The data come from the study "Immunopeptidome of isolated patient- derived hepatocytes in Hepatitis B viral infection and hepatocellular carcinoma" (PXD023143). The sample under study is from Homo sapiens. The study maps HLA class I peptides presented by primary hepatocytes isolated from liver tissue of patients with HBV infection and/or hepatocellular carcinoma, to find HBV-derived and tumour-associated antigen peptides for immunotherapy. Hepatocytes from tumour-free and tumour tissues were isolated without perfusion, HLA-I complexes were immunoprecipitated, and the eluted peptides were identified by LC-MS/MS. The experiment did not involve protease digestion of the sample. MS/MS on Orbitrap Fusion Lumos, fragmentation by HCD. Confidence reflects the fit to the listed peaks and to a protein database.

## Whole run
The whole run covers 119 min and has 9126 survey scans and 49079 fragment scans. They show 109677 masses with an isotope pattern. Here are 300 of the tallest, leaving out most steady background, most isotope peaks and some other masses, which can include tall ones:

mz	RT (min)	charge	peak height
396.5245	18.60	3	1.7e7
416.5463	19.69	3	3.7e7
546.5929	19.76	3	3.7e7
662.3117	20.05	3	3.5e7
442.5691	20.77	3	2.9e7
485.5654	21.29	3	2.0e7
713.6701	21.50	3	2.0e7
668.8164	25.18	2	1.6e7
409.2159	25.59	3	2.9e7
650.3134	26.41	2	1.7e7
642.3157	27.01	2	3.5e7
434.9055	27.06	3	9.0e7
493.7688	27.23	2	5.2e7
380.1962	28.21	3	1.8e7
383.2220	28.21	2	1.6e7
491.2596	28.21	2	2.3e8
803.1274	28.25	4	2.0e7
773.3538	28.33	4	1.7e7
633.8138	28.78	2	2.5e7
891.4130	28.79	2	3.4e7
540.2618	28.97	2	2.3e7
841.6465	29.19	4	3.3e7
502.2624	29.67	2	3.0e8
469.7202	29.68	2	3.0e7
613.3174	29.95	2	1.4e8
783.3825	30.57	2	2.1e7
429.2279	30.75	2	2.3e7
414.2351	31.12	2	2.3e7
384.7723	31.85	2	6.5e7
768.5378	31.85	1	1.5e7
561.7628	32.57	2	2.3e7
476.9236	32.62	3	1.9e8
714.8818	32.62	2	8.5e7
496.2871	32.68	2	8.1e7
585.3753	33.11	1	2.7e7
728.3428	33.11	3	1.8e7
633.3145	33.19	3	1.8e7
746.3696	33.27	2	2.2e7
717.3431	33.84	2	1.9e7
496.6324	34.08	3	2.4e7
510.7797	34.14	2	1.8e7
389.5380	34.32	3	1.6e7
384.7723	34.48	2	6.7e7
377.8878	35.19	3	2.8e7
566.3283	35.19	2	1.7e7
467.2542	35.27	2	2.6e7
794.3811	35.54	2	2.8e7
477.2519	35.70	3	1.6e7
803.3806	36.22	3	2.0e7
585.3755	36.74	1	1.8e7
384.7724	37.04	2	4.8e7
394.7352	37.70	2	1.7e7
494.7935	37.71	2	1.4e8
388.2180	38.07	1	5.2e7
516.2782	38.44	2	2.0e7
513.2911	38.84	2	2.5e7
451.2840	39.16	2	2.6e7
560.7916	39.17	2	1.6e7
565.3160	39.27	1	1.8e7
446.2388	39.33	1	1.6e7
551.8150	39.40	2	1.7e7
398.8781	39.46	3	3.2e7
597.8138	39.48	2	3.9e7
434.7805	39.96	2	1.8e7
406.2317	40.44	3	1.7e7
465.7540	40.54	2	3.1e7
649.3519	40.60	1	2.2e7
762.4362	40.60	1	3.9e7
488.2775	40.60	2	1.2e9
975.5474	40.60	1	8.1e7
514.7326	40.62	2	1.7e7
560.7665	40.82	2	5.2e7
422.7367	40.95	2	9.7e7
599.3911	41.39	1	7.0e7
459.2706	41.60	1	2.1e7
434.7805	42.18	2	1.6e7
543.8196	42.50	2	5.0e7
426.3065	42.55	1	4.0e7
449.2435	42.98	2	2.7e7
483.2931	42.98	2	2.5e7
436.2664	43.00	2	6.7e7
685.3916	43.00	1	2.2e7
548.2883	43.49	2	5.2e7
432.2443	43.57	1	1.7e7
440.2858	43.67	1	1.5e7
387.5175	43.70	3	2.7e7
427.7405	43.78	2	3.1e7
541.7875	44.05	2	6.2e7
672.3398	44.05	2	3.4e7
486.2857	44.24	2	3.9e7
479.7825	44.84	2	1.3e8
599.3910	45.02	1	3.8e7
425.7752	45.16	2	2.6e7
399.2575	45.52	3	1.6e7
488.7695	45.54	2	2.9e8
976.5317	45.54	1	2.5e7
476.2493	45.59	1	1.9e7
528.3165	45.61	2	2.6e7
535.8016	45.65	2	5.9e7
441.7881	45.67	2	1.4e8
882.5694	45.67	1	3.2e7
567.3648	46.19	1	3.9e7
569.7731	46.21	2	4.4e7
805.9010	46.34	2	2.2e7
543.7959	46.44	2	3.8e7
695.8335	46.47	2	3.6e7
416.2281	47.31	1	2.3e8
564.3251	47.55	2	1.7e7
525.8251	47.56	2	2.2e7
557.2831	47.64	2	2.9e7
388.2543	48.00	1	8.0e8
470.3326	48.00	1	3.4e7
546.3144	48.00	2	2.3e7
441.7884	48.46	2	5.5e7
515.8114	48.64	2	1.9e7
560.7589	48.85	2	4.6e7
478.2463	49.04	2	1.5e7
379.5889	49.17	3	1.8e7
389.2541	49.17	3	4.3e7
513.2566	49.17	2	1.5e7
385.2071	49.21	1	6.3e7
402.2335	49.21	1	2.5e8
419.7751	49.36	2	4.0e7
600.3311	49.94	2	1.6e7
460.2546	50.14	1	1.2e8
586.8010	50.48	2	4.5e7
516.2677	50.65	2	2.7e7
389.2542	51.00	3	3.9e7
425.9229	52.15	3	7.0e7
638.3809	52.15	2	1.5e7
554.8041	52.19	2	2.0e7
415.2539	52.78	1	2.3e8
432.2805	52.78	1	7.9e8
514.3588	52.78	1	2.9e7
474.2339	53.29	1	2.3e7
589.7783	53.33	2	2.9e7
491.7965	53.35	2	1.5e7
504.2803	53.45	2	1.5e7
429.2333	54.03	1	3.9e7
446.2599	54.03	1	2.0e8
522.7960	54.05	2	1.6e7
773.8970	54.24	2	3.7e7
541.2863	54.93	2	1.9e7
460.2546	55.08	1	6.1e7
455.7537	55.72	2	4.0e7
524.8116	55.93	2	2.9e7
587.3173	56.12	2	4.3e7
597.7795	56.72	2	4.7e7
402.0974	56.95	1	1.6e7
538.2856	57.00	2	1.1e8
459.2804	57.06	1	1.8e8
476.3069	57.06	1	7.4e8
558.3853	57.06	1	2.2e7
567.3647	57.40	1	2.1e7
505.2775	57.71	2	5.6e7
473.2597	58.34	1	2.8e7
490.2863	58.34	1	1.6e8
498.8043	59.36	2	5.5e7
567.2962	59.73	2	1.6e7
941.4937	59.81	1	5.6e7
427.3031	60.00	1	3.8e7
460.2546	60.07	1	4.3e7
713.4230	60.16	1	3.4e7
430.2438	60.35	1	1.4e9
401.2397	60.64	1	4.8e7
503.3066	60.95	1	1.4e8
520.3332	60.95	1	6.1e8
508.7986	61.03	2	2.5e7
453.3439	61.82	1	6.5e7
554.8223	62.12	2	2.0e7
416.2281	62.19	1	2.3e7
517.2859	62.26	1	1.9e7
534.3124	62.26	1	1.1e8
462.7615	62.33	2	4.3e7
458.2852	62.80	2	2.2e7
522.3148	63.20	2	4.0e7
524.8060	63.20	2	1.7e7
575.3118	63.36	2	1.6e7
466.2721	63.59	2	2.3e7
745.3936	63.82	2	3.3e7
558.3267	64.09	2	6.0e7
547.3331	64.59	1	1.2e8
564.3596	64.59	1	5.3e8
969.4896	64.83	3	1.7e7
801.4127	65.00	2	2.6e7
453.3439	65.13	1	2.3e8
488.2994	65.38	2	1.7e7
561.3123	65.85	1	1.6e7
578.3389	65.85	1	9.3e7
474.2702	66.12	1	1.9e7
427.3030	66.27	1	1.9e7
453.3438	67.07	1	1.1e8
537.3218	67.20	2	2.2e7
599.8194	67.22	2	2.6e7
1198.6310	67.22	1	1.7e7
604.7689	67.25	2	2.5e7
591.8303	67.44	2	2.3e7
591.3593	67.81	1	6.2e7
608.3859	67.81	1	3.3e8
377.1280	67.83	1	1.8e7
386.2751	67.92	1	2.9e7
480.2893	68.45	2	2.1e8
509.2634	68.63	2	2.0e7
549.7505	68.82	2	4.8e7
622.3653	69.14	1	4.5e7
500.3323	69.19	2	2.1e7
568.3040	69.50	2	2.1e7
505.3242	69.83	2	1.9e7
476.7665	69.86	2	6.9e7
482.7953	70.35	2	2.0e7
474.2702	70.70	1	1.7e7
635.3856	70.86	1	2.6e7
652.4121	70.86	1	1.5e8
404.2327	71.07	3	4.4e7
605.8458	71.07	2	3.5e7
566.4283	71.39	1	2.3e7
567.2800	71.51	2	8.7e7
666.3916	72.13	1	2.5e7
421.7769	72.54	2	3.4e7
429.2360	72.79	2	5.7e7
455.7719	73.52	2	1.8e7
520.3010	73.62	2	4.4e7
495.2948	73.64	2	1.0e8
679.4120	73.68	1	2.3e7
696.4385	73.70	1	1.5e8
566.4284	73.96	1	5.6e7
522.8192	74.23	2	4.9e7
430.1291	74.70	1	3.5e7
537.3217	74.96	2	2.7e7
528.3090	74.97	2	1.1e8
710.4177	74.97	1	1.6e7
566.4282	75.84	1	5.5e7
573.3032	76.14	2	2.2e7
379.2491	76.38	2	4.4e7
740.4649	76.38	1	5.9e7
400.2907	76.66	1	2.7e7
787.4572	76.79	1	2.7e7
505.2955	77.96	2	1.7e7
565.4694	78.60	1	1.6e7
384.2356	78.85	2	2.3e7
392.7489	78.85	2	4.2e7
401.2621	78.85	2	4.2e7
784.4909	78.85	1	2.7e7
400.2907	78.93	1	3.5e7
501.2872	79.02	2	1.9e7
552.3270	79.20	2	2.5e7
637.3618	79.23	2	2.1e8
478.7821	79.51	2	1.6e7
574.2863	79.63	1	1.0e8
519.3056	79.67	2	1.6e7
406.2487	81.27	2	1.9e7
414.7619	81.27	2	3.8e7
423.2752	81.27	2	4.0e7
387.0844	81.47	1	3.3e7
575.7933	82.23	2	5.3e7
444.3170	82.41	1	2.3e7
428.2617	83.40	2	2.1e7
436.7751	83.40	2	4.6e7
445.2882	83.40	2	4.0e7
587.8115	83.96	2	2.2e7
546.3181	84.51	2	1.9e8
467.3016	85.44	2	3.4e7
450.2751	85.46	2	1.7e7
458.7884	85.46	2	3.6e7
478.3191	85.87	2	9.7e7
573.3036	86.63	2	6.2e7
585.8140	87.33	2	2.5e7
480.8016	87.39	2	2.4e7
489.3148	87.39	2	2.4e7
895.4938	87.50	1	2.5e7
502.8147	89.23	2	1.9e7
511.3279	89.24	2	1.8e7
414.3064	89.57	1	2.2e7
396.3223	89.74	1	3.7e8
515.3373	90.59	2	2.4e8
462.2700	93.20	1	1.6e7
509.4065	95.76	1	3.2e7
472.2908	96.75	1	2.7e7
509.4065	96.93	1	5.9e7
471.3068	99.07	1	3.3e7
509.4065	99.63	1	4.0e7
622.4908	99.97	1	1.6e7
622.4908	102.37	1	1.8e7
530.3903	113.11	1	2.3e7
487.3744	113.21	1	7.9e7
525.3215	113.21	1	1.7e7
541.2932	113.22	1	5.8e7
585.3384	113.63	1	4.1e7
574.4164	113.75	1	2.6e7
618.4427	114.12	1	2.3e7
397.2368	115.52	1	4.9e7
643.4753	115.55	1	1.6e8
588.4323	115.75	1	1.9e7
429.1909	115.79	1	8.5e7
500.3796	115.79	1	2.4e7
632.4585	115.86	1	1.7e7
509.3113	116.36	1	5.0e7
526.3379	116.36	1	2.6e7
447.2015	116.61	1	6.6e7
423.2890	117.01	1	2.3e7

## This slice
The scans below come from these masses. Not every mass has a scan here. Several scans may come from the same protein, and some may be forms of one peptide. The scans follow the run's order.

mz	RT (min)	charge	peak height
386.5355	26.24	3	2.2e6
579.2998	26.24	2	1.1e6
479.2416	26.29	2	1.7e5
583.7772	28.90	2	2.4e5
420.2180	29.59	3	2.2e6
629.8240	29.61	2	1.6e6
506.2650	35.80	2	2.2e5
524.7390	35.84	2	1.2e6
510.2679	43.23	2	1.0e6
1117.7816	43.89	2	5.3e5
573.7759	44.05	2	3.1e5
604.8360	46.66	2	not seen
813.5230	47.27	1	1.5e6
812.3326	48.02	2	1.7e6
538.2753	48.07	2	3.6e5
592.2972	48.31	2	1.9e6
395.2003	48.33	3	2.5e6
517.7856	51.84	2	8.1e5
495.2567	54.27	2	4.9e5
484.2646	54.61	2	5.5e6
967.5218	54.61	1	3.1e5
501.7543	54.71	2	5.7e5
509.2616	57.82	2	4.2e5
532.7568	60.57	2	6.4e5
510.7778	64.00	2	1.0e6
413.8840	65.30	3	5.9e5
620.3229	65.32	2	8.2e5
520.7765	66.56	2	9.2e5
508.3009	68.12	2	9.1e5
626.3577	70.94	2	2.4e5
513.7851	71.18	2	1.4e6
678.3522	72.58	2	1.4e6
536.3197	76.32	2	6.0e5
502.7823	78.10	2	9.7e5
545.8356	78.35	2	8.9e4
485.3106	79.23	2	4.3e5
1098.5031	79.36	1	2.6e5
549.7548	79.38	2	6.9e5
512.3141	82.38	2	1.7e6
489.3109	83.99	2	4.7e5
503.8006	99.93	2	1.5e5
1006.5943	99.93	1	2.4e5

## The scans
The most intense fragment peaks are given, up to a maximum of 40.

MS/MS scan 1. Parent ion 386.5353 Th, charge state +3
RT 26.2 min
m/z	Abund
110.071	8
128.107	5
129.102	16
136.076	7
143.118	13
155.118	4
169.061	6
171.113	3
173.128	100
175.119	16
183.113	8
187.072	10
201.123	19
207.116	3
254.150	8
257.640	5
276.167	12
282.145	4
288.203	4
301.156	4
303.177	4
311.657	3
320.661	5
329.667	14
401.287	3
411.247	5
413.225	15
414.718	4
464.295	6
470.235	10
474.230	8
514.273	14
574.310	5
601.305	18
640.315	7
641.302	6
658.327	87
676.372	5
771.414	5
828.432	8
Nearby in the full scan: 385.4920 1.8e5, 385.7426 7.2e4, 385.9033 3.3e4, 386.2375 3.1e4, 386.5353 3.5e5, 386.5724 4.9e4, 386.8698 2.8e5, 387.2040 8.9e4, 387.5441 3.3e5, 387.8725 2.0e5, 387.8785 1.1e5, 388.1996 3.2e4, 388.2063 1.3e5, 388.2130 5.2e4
Proposed sequence: TVEGIGSTHTR
P(correct): 0.99
Next best: nothing close
Peak annotations: 173.128 a2, 658.327 y6, 201.123 b2, 601.305 y5, 175.119 y1, 413.225 y3, 514.273 y4, 329.667 y6++, 143.118 internal GI-CO, 276.167 y2, 470.235 y9-H2O++, 187.072 internal EG, 110.071 imm. H, 828.432 y8, 183.113 b2-H2O, 640.315 y6-H2O, 169.061 internal EG-H2O, 641.302 y6-NH3, 771.414 y7, 320.661 y6-H2O++, 257.640 y4++, 301.156 y5++, 414.718 y8++, 171.113 internal GI, 207.116 y3++

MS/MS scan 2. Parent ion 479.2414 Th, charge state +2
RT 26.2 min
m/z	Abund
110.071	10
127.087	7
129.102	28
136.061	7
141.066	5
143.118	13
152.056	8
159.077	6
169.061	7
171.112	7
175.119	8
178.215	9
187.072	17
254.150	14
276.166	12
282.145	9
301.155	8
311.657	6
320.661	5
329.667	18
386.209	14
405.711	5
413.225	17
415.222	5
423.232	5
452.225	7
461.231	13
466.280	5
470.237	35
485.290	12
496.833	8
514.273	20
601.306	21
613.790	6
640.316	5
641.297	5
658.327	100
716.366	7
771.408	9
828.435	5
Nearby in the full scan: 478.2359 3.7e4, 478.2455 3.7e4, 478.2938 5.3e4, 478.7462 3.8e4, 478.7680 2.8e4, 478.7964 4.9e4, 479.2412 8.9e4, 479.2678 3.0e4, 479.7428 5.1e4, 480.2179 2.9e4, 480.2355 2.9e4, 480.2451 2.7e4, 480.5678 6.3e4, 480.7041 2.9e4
Compared with scan 1, the neutral mass is about 200.12 Da lighter. Shared peaks include that scan's y3, y4, y5, y5++, y6, y6++, y7 and y8.
Proposed sequence: EGIGSTHTR
P(correct): 0.99
Next best: nothing close
Peak annotations: 658.327 y6, 470.237 p-H2O++, 601.306 y5, 514.273 y4, 329.667 y6++, 187.072 b2, 413.225 y3, 386.209 y7++, 143.118 internal GI-CO, 276.166 y2, 110.071 imm. H, 771.408 y7, 282.145 b3-H2O, 175.119 y1, 301.155 y5++, 169.061 b2-H2O, 171.112 internal GI, 159.077 a2, 828.435 y8, 405.711 y8-H2O++, 320.661 y6-H2O++, 640.316 y6-H2O, 641.297 y6-NH3

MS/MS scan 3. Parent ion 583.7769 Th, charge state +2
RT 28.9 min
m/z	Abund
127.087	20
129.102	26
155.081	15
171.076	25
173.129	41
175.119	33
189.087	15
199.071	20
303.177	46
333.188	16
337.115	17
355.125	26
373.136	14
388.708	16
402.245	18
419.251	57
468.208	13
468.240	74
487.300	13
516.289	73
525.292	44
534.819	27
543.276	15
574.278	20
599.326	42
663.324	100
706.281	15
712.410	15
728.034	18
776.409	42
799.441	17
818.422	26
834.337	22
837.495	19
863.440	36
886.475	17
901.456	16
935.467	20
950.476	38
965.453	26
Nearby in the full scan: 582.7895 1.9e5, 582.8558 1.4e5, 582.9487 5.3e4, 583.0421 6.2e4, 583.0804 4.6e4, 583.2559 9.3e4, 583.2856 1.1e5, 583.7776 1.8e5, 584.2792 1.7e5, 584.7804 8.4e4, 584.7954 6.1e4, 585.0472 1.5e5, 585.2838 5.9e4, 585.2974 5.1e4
Proposed sequence: ESSSLM[Oxidation]NVQR
P(correct): 0.99
Next best: nothing close
Peak annotations: 663.324 y5, 516.289 y4, 303.177 y2, 776.409 y6, 599.326 y5-CH4SO, 950.476 y8, 863.440 y7, 175.119 y1, 199.071 b2-H2O, 402.245 y3, 799.441 y7-CH4SO, 886.475 y8-CH4SO, 388.708 y6++, 189.087 a2, 712.410 y6-CH4SO, 373.136 b4-H2O

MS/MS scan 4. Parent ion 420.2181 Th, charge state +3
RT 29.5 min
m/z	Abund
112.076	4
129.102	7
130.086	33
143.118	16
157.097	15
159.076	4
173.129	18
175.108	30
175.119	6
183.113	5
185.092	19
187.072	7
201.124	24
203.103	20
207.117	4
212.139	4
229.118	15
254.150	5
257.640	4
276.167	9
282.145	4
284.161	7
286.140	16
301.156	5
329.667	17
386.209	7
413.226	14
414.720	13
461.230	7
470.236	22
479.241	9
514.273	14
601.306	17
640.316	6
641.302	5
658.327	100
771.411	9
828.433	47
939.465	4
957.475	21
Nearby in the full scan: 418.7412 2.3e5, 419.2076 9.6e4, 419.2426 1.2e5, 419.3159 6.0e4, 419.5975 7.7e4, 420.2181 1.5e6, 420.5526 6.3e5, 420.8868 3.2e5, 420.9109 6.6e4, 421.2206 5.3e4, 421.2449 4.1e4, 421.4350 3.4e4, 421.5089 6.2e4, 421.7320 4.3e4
Against scan 1, this peptide measures about 101.05 Da heavier. Shared peaks include that scan's y4++, y5, y5++, y6, y6++, y7, y8 and y8++.
Proposed sequence: TTVEGIGSTHTR
P(correct): 0.99
Next best: nothing close
Peak annotations: 658.327 y6, 828.433 y8, 175.108 a2, 201.124 internal TV, 470.236 y9-H2O++, 957.475 y9, 203.103 b2, 185.092 b2-H2O, 173.129 internal TV-CO, 601.306 y5, 329.667 y6++, 286.140 internal VEG, 229.118 internal VE, 514.273 y4, 413.226 y3, 414.720 y8++, 276.167 y2, 771.411 y7, 479.241 y9++, 284.161 b3-H2O, 386.209 y7++, 187.072 internal EG, 175.119 y1, 640.316 y6-H2O, 641.302 y6-NH3, 301.156 y5++, 183.113 internal TV-H2O, 257.640 y4++, 939.465 y9-H2O, 159.076 internal EG-CO, 207.117 y3++

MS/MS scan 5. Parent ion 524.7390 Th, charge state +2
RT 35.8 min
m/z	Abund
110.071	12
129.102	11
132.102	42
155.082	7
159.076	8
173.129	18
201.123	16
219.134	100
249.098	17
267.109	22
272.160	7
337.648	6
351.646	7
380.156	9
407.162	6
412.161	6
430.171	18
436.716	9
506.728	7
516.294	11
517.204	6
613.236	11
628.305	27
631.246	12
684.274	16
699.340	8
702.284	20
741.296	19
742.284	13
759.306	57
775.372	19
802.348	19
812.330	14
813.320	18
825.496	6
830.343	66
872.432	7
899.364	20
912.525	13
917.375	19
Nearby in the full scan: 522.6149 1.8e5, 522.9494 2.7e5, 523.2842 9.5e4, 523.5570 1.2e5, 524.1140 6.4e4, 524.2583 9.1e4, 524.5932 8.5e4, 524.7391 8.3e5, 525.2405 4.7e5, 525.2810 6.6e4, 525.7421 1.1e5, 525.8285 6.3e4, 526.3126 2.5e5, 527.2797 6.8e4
Proposed sequence: EHYSNAGASL
P(correct): 0.99
Next best: nothing close
Peak annotations: 219.134 y2, 830.343 b8, 759.306 b7, 132.102 y1, 267.109 b2, 899.364 b9-H2O, 702.284 b6, 741.296 b7-H2O, 917.375 b9, 802.348 a8, 430.171 b3, 813.320 b8-NH3, 249.098 b2-H2O, 684.274 b6-H2O, 201.123 y2-H2O, 812.330 b8-H2O, 742.284 b7-NH3, 110.071 imm. H, 631.246 b5, 613.236 b5-H2O, 380.156 b7++, 159.076 internal AS, 351.646 b6++, 272.160 y3-H2O, 407.162 b8-NH3++, 412.161 b3-H2O, 517.204 b4

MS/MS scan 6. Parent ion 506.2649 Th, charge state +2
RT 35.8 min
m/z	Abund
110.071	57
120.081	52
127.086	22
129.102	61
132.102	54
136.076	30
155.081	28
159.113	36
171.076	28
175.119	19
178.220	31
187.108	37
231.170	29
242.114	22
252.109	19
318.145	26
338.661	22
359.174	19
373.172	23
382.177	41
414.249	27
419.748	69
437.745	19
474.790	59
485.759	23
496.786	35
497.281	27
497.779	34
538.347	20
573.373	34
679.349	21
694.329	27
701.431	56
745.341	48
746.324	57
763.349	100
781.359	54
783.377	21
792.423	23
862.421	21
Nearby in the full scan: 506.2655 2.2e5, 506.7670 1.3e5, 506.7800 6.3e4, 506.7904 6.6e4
Proposed sequence: QHQQTASVL
P(correct): 0.85
Next best: NIAHGNSSVL 0.10
Peak annotations (top candidate): 763.349 b7-H2O, 110.071 imm. H, 132.102 y1, 781.359 b7, 382.177 b7-H2O++, 231.170 y2, 694.329 b6, 338.661 b6-H2O++, 862.421 b8-H2O

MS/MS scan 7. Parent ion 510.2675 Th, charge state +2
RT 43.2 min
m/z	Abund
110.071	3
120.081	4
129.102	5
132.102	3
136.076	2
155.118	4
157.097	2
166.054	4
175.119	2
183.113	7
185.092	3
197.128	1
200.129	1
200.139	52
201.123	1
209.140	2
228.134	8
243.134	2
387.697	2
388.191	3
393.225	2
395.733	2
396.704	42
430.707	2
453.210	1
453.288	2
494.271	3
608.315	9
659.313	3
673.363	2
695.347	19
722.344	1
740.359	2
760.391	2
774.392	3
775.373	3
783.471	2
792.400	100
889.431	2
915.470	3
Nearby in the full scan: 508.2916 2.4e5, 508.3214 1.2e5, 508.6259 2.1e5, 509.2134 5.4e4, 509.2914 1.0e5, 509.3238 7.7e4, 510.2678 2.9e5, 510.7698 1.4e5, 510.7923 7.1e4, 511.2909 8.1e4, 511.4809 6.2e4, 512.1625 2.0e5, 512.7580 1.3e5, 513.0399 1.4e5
Proposed sequence: NLPSNTAFR
P(correct): 0.99
Next best: nothing close
Peak annotations: 792.400 y7, 200.139 a2, 396.704 y7++, 695.347 y6, 608.315 y5, 228.134 b2, 120.081 imm. F, 775.373 y7-NH3, 185.092 internal PS, 774.392 y7-H2O, 388.191 y7-NH3++, 494.271 y4, 175.119 y1, 157.097 internal PS-CO, 387.697 y7-H2O++, 393.225 y3

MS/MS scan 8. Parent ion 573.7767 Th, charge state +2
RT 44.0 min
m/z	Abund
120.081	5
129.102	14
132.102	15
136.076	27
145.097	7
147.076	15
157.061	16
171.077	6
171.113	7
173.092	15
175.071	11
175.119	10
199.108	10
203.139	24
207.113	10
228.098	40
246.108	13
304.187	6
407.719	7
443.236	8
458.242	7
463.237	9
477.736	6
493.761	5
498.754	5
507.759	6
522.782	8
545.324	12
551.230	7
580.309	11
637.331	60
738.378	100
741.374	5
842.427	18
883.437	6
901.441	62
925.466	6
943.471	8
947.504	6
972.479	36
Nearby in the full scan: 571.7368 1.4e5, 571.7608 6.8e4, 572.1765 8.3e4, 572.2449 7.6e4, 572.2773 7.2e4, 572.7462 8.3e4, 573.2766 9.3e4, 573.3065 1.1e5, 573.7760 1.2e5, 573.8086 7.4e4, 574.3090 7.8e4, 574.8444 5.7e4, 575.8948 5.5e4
Proposed sequence: SSAYTGYIER
P(correct): 0.99
Next best: nothing close
Peak annotations: 738.378 y6, 901.441 y7, 637.331 y5, 228.098 b3-H2O, 972.479 y8, 136.076 imm. Y, 157.061 b2-H2O, 147.076 a2, 246.108 b3, 580.309 y4, 175.071 b2, 175.119 y1, 477.736 y8-H2O++, 883.437 y7-H2O
Further peaks fit a co-eluting peptide: TPEEKSAVTAL, charge 2, m/z 573.31; its peaks: 132.102 y1, 199.108 b2, 203.139 y2, 304.187 y3, 842.427 b8, 943.471 b9, 947.504 y9

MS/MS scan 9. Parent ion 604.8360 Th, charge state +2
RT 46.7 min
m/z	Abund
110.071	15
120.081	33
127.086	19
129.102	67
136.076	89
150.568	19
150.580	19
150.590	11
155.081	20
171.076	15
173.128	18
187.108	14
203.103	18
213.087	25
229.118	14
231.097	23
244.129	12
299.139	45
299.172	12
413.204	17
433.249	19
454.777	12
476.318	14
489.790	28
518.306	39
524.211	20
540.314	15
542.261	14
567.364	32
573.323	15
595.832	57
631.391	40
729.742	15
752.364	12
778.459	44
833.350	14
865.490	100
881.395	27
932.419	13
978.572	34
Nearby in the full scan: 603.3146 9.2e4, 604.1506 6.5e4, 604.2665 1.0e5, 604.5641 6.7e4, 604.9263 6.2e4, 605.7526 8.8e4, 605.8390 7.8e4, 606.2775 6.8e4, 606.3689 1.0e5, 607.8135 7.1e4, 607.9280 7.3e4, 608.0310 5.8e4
Proposed sequence: ETLSFIQKSR
P(correct): 0.99
Next best: nothing close
Peak annotations: 865.490 y7, 595.832 p-H2O++, 778.459 y6, 631.391 y5, 518.306 y4, 978.572 y8, 120.081 imm. F, 489.790 y8++, 213.087 b2-H2O, 231.097 b2, 433.249 y7++, 203.103 a2, 413.204 b4-H2O, 540.314 y9++

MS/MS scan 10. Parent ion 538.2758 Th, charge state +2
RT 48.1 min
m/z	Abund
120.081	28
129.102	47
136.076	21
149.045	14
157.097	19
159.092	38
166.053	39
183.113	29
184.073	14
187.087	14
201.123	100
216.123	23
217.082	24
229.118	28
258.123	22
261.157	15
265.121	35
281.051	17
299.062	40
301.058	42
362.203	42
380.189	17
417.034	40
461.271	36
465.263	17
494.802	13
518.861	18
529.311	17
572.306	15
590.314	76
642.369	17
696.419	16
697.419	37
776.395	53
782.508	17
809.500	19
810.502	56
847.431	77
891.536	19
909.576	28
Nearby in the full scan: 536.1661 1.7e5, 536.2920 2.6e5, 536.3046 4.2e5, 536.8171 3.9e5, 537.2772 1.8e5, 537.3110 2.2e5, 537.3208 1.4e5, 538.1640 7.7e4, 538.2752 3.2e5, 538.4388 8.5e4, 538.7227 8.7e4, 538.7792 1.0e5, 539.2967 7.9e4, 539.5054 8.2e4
Proposed sequence: EVAWEVTNK
P(correct): 0.99
Next best: nothing close
Peak annotations: 201.123 a2, 847.431 y7, 590.314 y5, 776.395 y6, 129.102 y1-H2O, 362.203 y3, 159.092 imm. W, 461.271 y4, 229.118 b2, 258.123 internal AW, 380.189 y6-NH3++, 261.157 y2, 572.306 y5-H2O

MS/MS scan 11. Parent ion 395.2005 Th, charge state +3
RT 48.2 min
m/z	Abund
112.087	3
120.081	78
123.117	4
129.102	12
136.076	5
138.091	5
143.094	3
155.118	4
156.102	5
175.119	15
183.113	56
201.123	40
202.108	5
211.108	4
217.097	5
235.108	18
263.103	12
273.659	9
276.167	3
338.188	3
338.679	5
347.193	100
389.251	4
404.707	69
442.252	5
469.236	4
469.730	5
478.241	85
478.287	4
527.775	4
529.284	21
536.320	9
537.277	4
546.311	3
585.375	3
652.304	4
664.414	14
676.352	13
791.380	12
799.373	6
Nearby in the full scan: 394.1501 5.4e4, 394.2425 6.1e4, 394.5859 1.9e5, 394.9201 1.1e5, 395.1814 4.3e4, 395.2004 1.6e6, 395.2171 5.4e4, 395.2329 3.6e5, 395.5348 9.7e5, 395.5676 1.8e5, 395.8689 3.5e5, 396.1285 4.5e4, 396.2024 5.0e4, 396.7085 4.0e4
Proposed sequence: EVFDFSQRR
P(correct): 0.99
Next best: nothing close
Peak annotations: 347.193 y5++, 478.241 y7++, 120.081 imm. F, 404.707 y6++, 201.123 a2, 529.284 y4-NH3, 235.108 internal FS, 175.119 y1, 676.352 y5-NH3, 791.380 y6-NH3, 263.103 internal FD, 273.659 y4++, 217.097 internal FS-H2O, 442.252 y3-NH3, 338.679 y5-NH3++, 469.730 y7-NH3++, 527.775 y8++, 469.236 y7-H2O++, 211.108 b2-H2O, 546.311 y4, 112.087 imm. R-NH3, 338.188 y5-H2O++

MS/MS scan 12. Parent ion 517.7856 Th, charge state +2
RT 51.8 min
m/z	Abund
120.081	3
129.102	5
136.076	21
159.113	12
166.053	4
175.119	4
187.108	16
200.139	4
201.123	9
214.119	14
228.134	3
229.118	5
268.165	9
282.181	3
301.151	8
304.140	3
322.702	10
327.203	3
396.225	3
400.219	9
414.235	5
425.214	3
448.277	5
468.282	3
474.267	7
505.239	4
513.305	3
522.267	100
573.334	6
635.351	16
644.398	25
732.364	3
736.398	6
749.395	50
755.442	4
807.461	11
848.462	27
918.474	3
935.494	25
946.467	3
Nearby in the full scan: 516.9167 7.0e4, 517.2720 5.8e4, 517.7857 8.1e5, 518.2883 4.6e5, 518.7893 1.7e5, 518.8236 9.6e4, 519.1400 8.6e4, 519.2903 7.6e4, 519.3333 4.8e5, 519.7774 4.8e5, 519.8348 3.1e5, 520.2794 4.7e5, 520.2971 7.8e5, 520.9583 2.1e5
Proposed sequence: VSVNIPYSR
P(correct): 0.99
Next best: nothing close
Peak annotations: 522.267 y4, 749.395 y6, 848.462 y7, 935.494 y8, 136.076 imm. Y, 187.108 b2, 635.351 y5, 214.119 internal VN, 159.113 a2, 400.219 b4, 268.165 b3-H2O, 301.151 internal SVN, 414.235 internal SVNI, 200.139 internal NI-CO, 505.239 y4-NH3, 175.119 y1, 732.364 y6-NH3, 327.203 internal VNI, 918.474 y8-NH3, 228.134 internal NI, 513.305 b5, 425.214 y3

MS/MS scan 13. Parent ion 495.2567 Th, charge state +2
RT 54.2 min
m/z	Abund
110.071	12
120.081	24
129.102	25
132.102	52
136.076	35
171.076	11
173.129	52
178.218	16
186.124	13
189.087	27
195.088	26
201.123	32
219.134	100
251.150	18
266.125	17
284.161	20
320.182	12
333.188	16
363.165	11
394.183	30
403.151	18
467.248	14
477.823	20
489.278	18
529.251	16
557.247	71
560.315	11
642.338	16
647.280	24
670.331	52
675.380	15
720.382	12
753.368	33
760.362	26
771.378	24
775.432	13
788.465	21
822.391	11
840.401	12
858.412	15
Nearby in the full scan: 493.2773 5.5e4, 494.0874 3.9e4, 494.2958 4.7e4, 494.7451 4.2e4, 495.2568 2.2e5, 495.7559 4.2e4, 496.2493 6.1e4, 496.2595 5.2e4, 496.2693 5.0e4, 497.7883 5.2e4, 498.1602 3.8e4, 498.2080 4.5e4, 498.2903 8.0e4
Proposed sequence: GHAQYLTSL
P(correct): 0.99
Next best: nothing close
Peak annotations: 219.134 y2, 557.247 b5, 670.331 b6, 132.102 y1, 136.076 imm. Y, 753.368 b7-H2O, 201.123 y2-H2O, 394.183 b4, 189.087 internal TS, 195.088 b2, 771.378 b7, 266.125 b3, 529.251 a5, 642.338 a6, 858.412 b8, 320.182 y3, 840.401 b8-H2O, 110.071 imm. H, 363.165 internal AQY, 171.076 internal TS-H2O

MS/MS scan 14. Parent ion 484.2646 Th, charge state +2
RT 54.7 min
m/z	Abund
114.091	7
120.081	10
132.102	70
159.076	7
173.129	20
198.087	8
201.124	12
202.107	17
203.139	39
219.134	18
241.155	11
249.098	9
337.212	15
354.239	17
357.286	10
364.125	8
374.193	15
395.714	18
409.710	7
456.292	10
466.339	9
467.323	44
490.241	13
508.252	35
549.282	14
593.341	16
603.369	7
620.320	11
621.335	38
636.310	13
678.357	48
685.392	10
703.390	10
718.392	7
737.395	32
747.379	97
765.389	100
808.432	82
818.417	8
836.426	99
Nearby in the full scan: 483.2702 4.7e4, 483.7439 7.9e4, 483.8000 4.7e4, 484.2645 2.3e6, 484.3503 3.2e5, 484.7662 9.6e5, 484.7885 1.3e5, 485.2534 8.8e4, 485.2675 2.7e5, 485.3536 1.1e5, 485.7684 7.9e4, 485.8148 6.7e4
Proposed sequence: RTYSLGSAL
P(correct): 0.99
Next best: nothing close
Peak annotations: 765.389 b7, 836.426 b8, 747.379 b7-H2O, 808.432 a8, 132.102 y1, 678.357 b6, 203.139 y2, 621.335 b5, 508.252 b4, 737.395 a7, 173.129 internal SL-CO, 593.341 a5, 374.193 b7-H2O++, 490.241 b4-H2O, 201.124 internal SL, 818.417 b8-H2O, 114.091 y1-H2O, 159.076 internal SA, 409.710 b8-H2O++

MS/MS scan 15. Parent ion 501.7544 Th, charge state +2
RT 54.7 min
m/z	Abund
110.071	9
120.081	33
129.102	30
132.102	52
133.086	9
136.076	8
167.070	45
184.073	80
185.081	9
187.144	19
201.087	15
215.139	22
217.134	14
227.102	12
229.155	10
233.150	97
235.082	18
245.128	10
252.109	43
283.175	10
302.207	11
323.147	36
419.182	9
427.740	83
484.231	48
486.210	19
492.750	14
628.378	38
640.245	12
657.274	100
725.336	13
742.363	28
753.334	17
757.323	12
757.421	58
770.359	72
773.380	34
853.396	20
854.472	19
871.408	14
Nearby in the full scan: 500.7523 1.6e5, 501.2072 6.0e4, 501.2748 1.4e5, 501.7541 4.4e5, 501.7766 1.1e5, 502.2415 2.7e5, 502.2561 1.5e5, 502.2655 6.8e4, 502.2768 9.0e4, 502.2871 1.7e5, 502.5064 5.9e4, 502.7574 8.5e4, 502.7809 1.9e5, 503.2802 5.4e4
Proposed sequence: NHAYNGLTL
P(correct): 0.99
Next best: nothing close
Peak annotations: 657.274 b6, 233.150 y2, 770.359 b7, 132.102 y1, 252.109 b2, 323.147 b3, 742.363 a7, 215.139 y2-H2O, 853.396 b8-H2O, 486.210 b4, 235.082 b2-NH3, 753.334 b7-NH3, 492.750 p-H2O++, 871.408 b8, 640.245 b6-NH3, 110.071 imm. H, 136.076 imm. Y

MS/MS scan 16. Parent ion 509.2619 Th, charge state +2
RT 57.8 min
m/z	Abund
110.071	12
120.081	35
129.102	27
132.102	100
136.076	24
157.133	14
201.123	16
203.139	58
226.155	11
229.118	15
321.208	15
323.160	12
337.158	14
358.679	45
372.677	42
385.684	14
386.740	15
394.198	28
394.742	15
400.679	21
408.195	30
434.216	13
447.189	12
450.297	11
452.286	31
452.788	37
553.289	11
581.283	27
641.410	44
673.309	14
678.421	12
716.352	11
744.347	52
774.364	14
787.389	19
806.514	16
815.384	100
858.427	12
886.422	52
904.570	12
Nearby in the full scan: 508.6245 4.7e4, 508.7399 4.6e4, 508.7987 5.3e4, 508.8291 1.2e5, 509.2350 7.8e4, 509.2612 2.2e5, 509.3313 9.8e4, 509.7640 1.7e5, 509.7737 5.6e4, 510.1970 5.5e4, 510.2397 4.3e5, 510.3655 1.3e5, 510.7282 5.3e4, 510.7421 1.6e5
Proposed sequence: APQHFYAAL
P(correct): 0.99
Next best: nothing close
Peak annotations: 132.102 y1, 815.384 b7, 203.139 y2, 744.347 b6, 886.422 b8, 372.677 b6++, 120.081 imm. F, 408.195 b7++, 581.283 b5, 136.076 imm. Y, 787.389 a7, 673.309 internal PQHFY, 434.216 b4, 858.427 a8, 110.071 imm. H, 553.289 a5, 716.352 a6

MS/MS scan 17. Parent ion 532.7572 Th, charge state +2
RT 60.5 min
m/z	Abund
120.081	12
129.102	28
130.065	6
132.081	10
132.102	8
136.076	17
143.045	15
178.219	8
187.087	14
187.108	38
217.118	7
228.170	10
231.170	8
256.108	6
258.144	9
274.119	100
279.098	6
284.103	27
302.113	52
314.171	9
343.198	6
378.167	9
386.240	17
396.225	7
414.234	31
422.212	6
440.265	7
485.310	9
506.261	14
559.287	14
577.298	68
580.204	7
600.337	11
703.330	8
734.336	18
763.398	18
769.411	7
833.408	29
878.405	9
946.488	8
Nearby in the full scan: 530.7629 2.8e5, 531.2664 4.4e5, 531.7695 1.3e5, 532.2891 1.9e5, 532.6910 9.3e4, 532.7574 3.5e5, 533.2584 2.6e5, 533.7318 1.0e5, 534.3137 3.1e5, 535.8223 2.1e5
Proposed sequence: DWYDVKAPA
P(correct): 0.99
Next best: nothing close
Peak annotations: 274.119 a2, 302.113 b2, 187.108 y2, 414.234 internal DVKA, 284.103 b2-H2O, 763.398 y7, 386.240 y4, 136.076 imm. Y, 506.261 internal YDVK, 600.337 y6, 228.170 internal VK, 378.167 internal YDV, 485.310 y5, 258.144 y3, 878.405 b7, 580.204 b4, 279.098 internal YD, 343.198 internal DVK

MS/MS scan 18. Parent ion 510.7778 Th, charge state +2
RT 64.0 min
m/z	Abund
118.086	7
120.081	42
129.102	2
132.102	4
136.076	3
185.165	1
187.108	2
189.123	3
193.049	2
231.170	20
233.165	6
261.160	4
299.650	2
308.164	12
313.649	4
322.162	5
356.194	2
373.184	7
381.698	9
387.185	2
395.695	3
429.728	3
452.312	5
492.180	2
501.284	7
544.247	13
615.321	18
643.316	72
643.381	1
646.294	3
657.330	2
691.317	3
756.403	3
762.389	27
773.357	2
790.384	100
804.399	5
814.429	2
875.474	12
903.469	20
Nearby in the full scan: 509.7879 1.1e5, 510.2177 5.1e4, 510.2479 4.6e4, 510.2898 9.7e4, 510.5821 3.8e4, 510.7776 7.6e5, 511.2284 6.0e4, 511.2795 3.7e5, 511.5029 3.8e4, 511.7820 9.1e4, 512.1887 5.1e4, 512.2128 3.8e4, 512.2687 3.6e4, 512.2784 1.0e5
Proposed sequence: TRDGNVFLV
P(correct): 0.99
Next best: nothing close
Peak annotations: 790.384 b7, 643.316 b6, 120.081 imm. F, 762.389 a7, 903.469 b8, 231.170 y2, 615.321 a6, 544.247 b5, 875.474 a8, 118.086 y1, 373.184 b3, 233.165 internal FL-CO, 322.162 b6++, 261.160 internal FL, 313.649 b6-NH3++, 395.695 b7++, 773.357 b7-NH3, 387.185 b7-NH3++

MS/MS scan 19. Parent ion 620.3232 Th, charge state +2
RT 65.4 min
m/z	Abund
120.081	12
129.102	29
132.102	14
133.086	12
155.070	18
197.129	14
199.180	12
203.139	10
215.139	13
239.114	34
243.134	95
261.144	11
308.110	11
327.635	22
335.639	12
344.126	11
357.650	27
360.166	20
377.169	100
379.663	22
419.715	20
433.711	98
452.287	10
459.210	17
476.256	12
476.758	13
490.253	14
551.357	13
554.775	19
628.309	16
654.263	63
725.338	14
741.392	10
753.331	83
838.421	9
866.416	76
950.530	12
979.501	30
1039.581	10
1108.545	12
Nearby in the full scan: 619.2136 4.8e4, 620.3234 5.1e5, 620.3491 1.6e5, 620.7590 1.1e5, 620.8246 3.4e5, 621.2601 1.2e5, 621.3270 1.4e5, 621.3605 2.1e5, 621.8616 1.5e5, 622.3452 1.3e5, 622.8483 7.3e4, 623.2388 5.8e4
Proposed sequence: THYDHVLIEL
P(correct): 0.99
Next best: nothing close
Peak annotations: 377.169 b6++, 433.711 b7++, 243.134 y2-H2O, 753.331 b6, 866.416 b7, 654.263 b5, 239.114 b2, 979.501 b8, 327.635 b5++, 554.775 b9++, 725.338 a6, 132.102 y1, 490.253 b8++, 1108.545 b9, 261.144 y2, 838.421 a7

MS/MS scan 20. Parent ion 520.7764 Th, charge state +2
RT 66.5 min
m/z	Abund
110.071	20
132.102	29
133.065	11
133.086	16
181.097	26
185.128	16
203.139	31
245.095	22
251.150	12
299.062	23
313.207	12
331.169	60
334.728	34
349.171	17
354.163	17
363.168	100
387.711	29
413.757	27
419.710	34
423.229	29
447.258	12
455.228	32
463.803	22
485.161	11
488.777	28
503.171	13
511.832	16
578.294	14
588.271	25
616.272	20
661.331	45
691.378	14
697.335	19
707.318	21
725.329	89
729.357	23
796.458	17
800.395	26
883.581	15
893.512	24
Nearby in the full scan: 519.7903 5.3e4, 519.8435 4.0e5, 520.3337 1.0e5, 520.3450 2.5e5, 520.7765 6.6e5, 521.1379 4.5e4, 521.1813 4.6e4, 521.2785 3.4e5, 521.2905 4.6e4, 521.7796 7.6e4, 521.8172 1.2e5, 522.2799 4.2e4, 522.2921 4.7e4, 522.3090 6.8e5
Proposed sequence: M[Oxidation]PTELHIAL
P(correct): 0.99
Next best: nothing close
Peak annotations: 363.168 b6++, 725.329 b6, 661.331 b6-CH4SO, 419.710 b7++, 455.228 b8++, 203.139 y2, 132.102 y1, 488.777 p-CH4SO++, 181.097 b2-CH4SO, 588.271 b5, 893.512 y8, 245.095 b2, 707.318 b6-H2O, 110.071 imm. H, 697.335 a6, 354.163 b6-H2O++, 796.458 y7, 185.128 y2-H2O, 578.294 internal PTELH, 691.378 internal PTELHI, 447.258 y8++, 251.150 internal LH

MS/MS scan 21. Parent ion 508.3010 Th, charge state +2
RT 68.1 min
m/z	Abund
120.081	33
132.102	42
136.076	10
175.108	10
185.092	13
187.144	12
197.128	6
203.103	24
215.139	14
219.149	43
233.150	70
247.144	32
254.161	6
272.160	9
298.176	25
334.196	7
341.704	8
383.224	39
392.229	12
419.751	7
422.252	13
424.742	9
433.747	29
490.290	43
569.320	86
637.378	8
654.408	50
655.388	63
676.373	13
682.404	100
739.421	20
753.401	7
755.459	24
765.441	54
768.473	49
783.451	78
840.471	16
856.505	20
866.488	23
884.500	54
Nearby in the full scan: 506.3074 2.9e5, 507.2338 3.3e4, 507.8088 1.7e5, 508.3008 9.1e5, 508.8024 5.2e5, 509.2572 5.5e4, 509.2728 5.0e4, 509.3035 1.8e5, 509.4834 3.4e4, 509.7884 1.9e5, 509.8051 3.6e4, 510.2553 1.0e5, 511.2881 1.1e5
Proposed sequence: RPPAFITTI
P(correct): 0.99
Next best: nothing close
Peak annotations: 682.404 b6, 569.320 b5, 783.451 b7, 233.150 y2, 884.500 b8, 765.441 b7-H2O, 654.408 a6, 132.102 y1, 383.224 b7-H2O++, 120.081 imm. F, 433.747 b8-H2O++, 203.103 internal TT, 755.459 a7, 866.488 b8-H2O, 856.505 a8, 215.139 y2-H2O, 185.092 internal TT-H2O, 422.252 b4, 392.229 b7++, 175.108 internal TT-CO, 341.704 b6++, 334.196 y3, 254.161 b2

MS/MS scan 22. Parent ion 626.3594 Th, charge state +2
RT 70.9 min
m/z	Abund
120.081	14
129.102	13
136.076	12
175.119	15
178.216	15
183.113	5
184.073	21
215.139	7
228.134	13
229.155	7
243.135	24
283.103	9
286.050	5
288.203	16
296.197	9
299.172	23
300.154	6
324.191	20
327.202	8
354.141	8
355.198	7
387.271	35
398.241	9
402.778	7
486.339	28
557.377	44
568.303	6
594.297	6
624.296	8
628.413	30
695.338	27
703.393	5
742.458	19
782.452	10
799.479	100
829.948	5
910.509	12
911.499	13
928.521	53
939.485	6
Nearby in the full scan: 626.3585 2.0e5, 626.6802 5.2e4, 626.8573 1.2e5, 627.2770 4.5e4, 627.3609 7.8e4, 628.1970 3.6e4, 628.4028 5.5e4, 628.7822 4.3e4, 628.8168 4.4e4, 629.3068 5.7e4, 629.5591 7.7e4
Proposed sequence: [Gln->pyro-Glu]-QVIEGNAAVVLR
P(correct): 0.99
Next best: nothing close
Peak annotations: 799.479 y8, 928.521 y9, 557.377 y5, 387.271 y3, 628.413 y6, 486.339 y4, 695.338 b7, 243.135 internal IE, 324.191 b3, 742.458 y7, 288.203 y2, 175.119 y1, 911.499 y9-NH3, 910.509 y9-H2O, 782.452 y8-NH3, 296.197 a3, 624.296 b6, 215.139 internal IE-CO, 300.154 internal IEG, 183.113 a2

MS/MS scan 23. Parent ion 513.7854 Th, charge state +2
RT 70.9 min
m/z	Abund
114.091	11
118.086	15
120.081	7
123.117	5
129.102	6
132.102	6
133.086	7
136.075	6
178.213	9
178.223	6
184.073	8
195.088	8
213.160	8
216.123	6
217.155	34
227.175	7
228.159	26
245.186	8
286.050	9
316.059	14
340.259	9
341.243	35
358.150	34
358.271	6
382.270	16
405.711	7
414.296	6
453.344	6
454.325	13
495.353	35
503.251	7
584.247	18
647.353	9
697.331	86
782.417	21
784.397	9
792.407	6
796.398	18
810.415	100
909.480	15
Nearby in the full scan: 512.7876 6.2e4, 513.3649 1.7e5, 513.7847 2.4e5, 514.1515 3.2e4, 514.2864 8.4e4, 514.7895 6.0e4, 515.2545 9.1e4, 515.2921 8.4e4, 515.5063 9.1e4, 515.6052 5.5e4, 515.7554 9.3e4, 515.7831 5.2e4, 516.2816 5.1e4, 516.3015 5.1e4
Proposed sequence: GHYPEILVV
P(correct): 0.99
Next best: nothing close
Peak annotations: 810.415 b7, 697.331 b6, 217.155 y2, 358.150 b3, 782.417 a7, 584.247 b5, 118.086 y1, 909.480 b8, 213.160 internal LV, 195.088 b2, 503.251 internal YPEI, 405.711 b7++, 227.175 internal IL, 136.075 imm. Y, 792.407 b7-H2O

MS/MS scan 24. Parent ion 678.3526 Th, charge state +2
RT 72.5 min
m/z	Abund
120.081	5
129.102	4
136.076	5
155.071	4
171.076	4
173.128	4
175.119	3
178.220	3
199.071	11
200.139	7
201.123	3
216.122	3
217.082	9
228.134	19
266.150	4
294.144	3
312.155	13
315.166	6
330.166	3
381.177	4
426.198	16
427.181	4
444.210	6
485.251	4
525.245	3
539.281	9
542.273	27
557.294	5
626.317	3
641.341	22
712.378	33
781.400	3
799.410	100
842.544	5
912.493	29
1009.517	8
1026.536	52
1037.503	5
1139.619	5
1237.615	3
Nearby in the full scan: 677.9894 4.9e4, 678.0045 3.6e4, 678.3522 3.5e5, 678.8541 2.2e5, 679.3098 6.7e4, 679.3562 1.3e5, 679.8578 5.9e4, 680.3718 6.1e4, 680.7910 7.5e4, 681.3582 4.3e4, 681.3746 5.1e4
Proposed sequence: ESINLSAVGYFR
P(correct): 0.99
Next best: nothing close
Peak annotations: 799.410 y7, 1026.536 y9, 712.378 y6, 912.493 y8, 542.273 y4, 641.341 y5, 228.134 internal IN, 426.198 b4-H2O, 312.155 b3-H2O, 199.071 b2-H2O, 539.281 b5-H2O, 217.082 b2, 1009.517 y9-NH3, 200.139 internal IN-CO, 444.210 b4, 315.166 internal SIN, 120.081 imm. F, 1139.619 y10, 557.294 b5, 136.076 imm. Y, 173.128 internal SI-CO, 485.251 y3, 427.181 b4-NH3, 781.400 y7-H2O, 175.119 y1, 525.245 y4-NH3, 201.123 internal SI, 330.166 b3, 626.317 b6-H2O

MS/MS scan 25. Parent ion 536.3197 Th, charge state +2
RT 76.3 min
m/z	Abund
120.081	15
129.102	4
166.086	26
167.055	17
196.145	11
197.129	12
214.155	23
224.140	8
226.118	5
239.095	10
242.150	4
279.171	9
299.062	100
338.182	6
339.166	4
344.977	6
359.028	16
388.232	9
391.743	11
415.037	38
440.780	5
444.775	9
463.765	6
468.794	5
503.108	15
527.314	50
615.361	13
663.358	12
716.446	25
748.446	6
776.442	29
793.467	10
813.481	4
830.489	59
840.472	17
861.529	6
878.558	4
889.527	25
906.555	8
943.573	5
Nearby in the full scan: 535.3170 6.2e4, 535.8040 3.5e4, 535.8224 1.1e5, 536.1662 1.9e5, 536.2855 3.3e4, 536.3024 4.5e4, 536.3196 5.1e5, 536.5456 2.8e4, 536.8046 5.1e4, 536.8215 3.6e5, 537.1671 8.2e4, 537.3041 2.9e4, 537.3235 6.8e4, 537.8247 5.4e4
Proposed sequence: QINPRALLF
P(correct): 0.99
Next best: nothing close
Peak annotations: 830.489 y7, 527.314 p-H2O++, 776.442 b7-NH3, 166.086 y1, 889.527 b8-NH3, 716.446 y6, 214.155 a2, 120.081 imm. F, 663.358 b6-NH3, 793.467 b7, 388.232 b7-H2O++, 444.775 b8-H2O++, 279.171 y2, 906.555 b8, 224.140 b2-H2O, 338.182 b3-H2O, 943.573 y8, 339.166 b3-NH3, 242.150 b2, 878.558 a8

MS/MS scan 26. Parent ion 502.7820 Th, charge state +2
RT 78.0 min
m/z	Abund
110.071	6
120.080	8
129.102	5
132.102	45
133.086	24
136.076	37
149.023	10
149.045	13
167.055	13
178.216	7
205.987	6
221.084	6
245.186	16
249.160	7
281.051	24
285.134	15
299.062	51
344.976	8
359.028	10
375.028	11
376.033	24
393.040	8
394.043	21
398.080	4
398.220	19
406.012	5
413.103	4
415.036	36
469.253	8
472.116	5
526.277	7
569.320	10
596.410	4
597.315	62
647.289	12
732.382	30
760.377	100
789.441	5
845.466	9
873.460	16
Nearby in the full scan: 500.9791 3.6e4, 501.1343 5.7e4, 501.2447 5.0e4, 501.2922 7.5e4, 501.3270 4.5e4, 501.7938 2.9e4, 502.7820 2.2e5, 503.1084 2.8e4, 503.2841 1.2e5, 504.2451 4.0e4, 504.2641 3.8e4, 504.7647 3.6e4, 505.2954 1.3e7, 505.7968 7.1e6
Proposed sequence: FHIAGAYLL
P(correct): 0.99
Next best: nothing close
Peak annotations: 760.377 b7, 597.315 b6, 132.102 y1, 136.076 imm. Y, 732.382 a7, 398.220 b3, 873.460 b8, 245.186 y2, 285.134 b2, 569.320 a6, 845.466 a8, 120.080 imm. F, 469.253 b4, 526.277 b5, 110.071 imm. H

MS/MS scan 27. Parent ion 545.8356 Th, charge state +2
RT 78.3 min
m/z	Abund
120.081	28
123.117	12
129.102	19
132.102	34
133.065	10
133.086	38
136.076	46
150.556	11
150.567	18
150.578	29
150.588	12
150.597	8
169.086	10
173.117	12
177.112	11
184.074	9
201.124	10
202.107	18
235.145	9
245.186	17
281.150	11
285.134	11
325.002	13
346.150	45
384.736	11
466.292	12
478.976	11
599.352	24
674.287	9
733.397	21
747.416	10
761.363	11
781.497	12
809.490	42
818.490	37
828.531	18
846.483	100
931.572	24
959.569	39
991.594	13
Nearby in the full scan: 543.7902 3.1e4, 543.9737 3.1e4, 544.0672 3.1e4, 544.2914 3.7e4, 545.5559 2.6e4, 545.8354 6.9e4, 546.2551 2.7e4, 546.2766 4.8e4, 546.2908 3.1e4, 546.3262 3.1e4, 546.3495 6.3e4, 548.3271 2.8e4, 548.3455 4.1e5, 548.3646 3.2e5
Proposed sequence: VYNRLSLLL
P(correct): 0.90
Next best: nothing close
Peak annotations: 846.483 b7, 136.076 imm. Y, 959.569 b8, 818.490 a7, 132.102 y1, 931.572 a8, 733.397 b6, 828.531 y7, 245.186 y2, 991.594 y8, 235.145 a2

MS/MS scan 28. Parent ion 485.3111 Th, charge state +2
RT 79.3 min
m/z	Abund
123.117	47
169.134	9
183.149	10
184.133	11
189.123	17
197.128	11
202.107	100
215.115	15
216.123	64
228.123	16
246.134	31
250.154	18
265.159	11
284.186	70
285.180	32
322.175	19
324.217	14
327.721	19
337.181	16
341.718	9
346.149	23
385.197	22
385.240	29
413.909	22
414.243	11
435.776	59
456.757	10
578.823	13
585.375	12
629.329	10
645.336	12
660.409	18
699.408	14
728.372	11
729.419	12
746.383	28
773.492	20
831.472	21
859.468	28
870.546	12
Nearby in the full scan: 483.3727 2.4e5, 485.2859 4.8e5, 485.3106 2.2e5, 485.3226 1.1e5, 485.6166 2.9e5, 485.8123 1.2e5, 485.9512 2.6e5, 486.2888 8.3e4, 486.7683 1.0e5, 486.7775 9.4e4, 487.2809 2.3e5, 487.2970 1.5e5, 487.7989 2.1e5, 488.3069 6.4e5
Proposed sequence: VPLKFPVGL
P(correct): 0.99
Next best: nothing close
Peak annotations: 284.186 b5-H2O++, 435.776 y8++, 385.240 y4, 773.492 y7, 660.409 y6, 189.123 y2, 585.375 b5, 870.546 y8, 197.128 b2, 169.134 a2, 341.718 b6++

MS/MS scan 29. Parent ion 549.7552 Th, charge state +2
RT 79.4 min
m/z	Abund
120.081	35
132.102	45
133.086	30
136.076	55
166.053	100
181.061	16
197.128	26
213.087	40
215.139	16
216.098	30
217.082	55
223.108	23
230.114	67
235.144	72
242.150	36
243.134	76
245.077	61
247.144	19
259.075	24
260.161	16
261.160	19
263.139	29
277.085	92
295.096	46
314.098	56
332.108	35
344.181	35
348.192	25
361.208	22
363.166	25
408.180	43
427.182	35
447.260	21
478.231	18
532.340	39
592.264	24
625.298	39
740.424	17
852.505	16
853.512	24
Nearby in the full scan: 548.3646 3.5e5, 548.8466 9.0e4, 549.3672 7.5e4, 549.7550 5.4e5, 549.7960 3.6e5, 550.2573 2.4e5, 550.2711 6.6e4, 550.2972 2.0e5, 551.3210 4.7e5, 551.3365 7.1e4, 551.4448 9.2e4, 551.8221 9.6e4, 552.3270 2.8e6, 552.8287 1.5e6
Proposed sequence: DESLFVIEM[Oxidation]
P(correct): 0.99
Next best: nothing close
Peak annotations: 166.053 y1, 277.085 y2-H2O, 245.077 b2, 314.098 b3-H2O, 217.082 a2, 295.096 y2, 408.180 y3, 120.081 imm. F, 332.108 b3, 344.181 y3-CH4SO, 427.182 b4-H2O, 348.192 internal SLF, 592.264 b5, 447.260 internal SLFV

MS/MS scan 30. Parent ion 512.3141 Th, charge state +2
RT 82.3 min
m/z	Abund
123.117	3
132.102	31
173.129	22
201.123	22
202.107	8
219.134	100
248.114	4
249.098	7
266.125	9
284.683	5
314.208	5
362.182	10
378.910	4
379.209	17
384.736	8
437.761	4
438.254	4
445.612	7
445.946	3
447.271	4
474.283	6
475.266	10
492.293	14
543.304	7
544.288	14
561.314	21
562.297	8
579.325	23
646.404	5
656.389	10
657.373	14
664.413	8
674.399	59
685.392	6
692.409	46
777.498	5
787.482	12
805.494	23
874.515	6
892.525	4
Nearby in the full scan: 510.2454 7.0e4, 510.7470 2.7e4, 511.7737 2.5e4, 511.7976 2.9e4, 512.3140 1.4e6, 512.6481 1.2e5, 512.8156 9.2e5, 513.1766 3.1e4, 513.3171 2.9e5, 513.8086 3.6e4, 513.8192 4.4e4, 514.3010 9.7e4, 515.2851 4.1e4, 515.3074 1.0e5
Proposed sequence: QHLLSIISL
P(correct): 0.99
Next best: nothing close
Peak annotations: 219.134 y2, 674.399 b6-H2O, 692.409 b6, 132.102 y1, 579.325 b5, 805.494 b7, 201.123 y2-H2O, 561.314 b5-H2O, 379.209 b3, 492.293 b4, 787.482 b7-H2O, 475.266 b4-NH3, 362.182 b3-NH3, 266.125 b2, 664.413 a6, 562.297 b5-NH3, 249.098 b2-NH3, 874.515 b8-H2O, 474.283 b4-H2O, 777.498 a7, 314.208 y3-H2O, 438.254 b8-NH3++, 437.761 b8-H2O++, 892.525 b8, 248.114 b2-H2O

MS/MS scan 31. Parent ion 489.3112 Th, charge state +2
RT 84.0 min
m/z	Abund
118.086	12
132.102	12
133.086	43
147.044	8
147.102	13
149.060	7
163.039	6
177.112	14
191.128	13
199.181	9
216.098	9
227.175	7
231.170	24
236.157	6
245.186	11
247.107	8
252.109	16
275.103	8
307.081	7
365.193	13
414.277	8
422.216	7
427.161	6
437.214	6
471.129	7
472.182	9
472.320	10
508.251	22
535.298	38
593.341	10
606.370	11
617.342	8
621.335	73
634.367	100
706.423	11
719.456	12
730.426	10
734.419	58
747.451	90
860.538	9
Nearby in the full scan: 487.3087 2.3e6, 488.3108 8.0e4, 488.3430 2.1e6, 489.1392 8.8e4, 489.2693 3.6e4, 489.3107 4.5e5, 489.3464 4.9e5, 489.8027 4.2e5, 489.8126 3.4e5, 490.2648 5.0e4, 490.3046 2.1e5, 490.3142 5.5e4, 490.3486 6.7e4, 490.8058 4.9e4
Proposed sequence: NHLGLVLLV
P(correct): 0.99
Next best: nothing close
Peak annotations: 634.367 b6, 747.451 b7, 535.298 b5, 231.170 y2, 252.109 b2, 365.193 b3, 719.456 a7, 118.086 y1, 606.370 a6, 730.426 b7-NH3, 199.181 internal LL-CO, 860.538 b8, 617.342 b6-NH3, 227.175 internal LL, 422.216 b4

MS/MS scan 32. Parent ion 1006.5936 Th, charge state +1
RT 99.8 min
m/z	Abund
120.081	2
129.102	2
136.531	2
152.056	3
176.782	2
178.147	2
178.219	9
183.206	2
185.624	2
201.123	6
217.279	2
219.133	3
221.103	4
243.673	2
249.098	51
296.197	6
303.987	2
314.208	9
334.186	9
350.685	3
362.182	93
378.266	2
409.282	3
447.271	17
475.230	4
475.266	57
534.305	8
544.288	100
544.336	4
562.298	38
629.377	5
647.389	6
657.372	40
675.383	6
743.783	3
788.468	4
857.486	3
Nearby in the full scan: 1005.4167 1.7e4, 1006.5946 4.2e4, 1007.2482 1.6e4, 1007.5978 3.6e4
Compared with scan 30, this peptide measures about 17.03 Da lighter. Shared peaks include scan 30's y2. Shifted by that mass: that scan's b2 to 249.098, b3 to 362.182, b4 to 475.266, b5 to 562.298, b6 to 675.383.
Proposed sequence: [Gln->pyro-Glu]-QHLLSIISL
P(correct): 0.99
Next best: nothing close
Peak annotations: 544.288 b5-H2O, 362.182 b3, 475.266 b4, 249.098 b2, 657.372 b6-H2O, 562.298 b5, 447.271 a4, 334.186 a3, 314.208 y3-H2O, 534.305 a5, 675.383 b6, 647.389 a6, 201.123 y2-H2O, 788.468 b7, 221.103 a2, 219.133 y2, 857.486 b8-H2O

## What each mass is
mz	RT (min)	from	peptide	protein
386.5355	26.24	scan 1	TVEGIGSTHTR	AOX1
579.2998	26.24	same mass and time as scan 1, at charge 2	TVEGIGSTHTR	AOX1
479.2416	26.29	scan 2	EGIGSTHTR	AOX1
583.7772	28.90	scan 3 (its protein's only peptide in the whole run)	ESSSLM[Oxidation]NVQR	ERCC5 (rests on one peptide)
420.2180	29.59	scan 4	TTVEGIGSTHTR	AOX1
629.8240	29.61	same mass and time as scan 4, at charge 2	TTVEGIGSTHTR	AOX1
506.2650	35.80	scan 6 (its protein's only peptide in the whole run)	QHQQTASVL	ZNF407 (rests on one peptide)
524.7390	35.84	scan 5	EHYSNAGASL	AOX1
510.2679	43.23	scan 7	NLPSNTAFR	AOX1 (or a close relative)
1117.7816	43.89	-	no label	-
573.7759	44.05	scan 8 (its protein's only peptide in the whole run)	SSAYTGYIER	MTTP (rests on one peptide)
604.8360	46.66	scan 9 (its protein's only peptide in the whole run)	ETLSFIQKSR	IL1RAP (rests on one peptide)
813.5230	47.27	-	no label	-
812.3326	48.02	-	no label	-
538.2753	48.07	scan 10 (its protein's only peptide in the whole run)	EVAWEVTNK	GYS2 (rests on one peptide)
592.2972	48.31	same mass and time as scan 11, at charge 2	EVFDFSQRR	NFE2L2
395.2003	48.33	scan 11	EVFDFSQRR	NFE2L2
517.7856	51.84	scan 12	VSVNIPYSR	AOX1
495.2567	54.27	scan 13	GHAQYLTSL	HIP1R
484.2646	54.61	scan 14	RTYSLGSAL	VIM
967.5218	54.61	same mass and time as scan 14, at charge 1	RTYSLGSAL	VIM
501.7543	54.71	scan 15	NHAYNGLTL	AOX1
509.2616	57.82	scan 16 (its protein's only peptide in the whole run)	APQHFYAAL	PIGO (rests on one peptide)
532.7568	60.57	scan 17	DWYDVKAPA	RPS3A
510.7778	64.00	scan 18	TRDGNVFLV	NFE2L2
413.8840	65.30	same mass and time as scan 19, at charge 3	THYDHVLIEL	MCM6
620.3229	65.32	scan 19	THYDHVLIEL	MCM6
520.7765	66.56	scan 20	M[Oxidation]PTELHIAL	AOX1
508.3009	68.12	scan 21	RPPAFITTI	WDR7
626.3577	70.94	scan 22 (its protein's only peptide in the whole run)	[Gln->pyro-Glu]-QVIEGNAAVVLR	NADK (rests on one peptide)
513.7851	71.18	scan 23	GHYPEILVV	WDR7
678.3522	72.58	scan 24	ESINLSAVGYFR	AOX1
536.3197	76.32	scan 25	QINPRALLF	WDR7
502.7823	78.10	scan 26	FHIAGAYLL	TRAM1
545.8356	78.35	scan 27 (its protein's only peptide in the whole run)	VYNRLSLLL	ATG13 (rests on one peptide)
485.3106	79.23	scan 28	VPLKFPVGL	AOX1
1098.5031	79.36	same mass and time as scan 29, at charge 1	DESLFVIEM[Oxidation]	AOX1
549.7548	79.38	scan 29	DESLFVIEM[Oxidation]	AOX1
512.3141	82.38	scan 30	QHLLSIISL	WDR7
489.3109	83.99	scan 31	NHLGLVLLV	TRAM1
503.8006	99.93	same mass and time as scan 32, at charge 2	[Gln->pyro-Glu]-QHLLSIISL	WDR7
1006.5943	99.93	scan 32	[Gln->pyro-Glu]-QHLLSIISL	WDR7

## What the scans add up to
- Scans 1, 2, 4, 5, 7, 12, 15, 20, 24, 28 and 29: 11 peptides of Aldehyde oxidase (AOX1, Q06278). These scans cover residues 87-98, 298-306, 412-420, 871-889, 913-921, 1010-1018, 1132-1143 and 1244-1252 of its 1338 residues. 1 of the peptides could also come from a close relative.
- Scans 11 and 18: 2 peptides of Nuclear factor erythroid 2-related factor 2 (NFE2L2, Q16236). These scans cover residues 35-43 and 586-594 of its 605 residues.
- Scans 21, 23, 25, 30 and 32: 4 peptides of WD repeat-containing protein 7 (WDR7, Q9Y4E6). These scans cover residues 53-61, 133-141, 889-897 and 1266-1274 of its 1490 residues.
- Scans 26 and 31: 2 peptides of Translocating chain-associated membrane protein 1 (TRAM1, Q15629). These scans cover residues 205-213 and 216-224 of its 374 residues.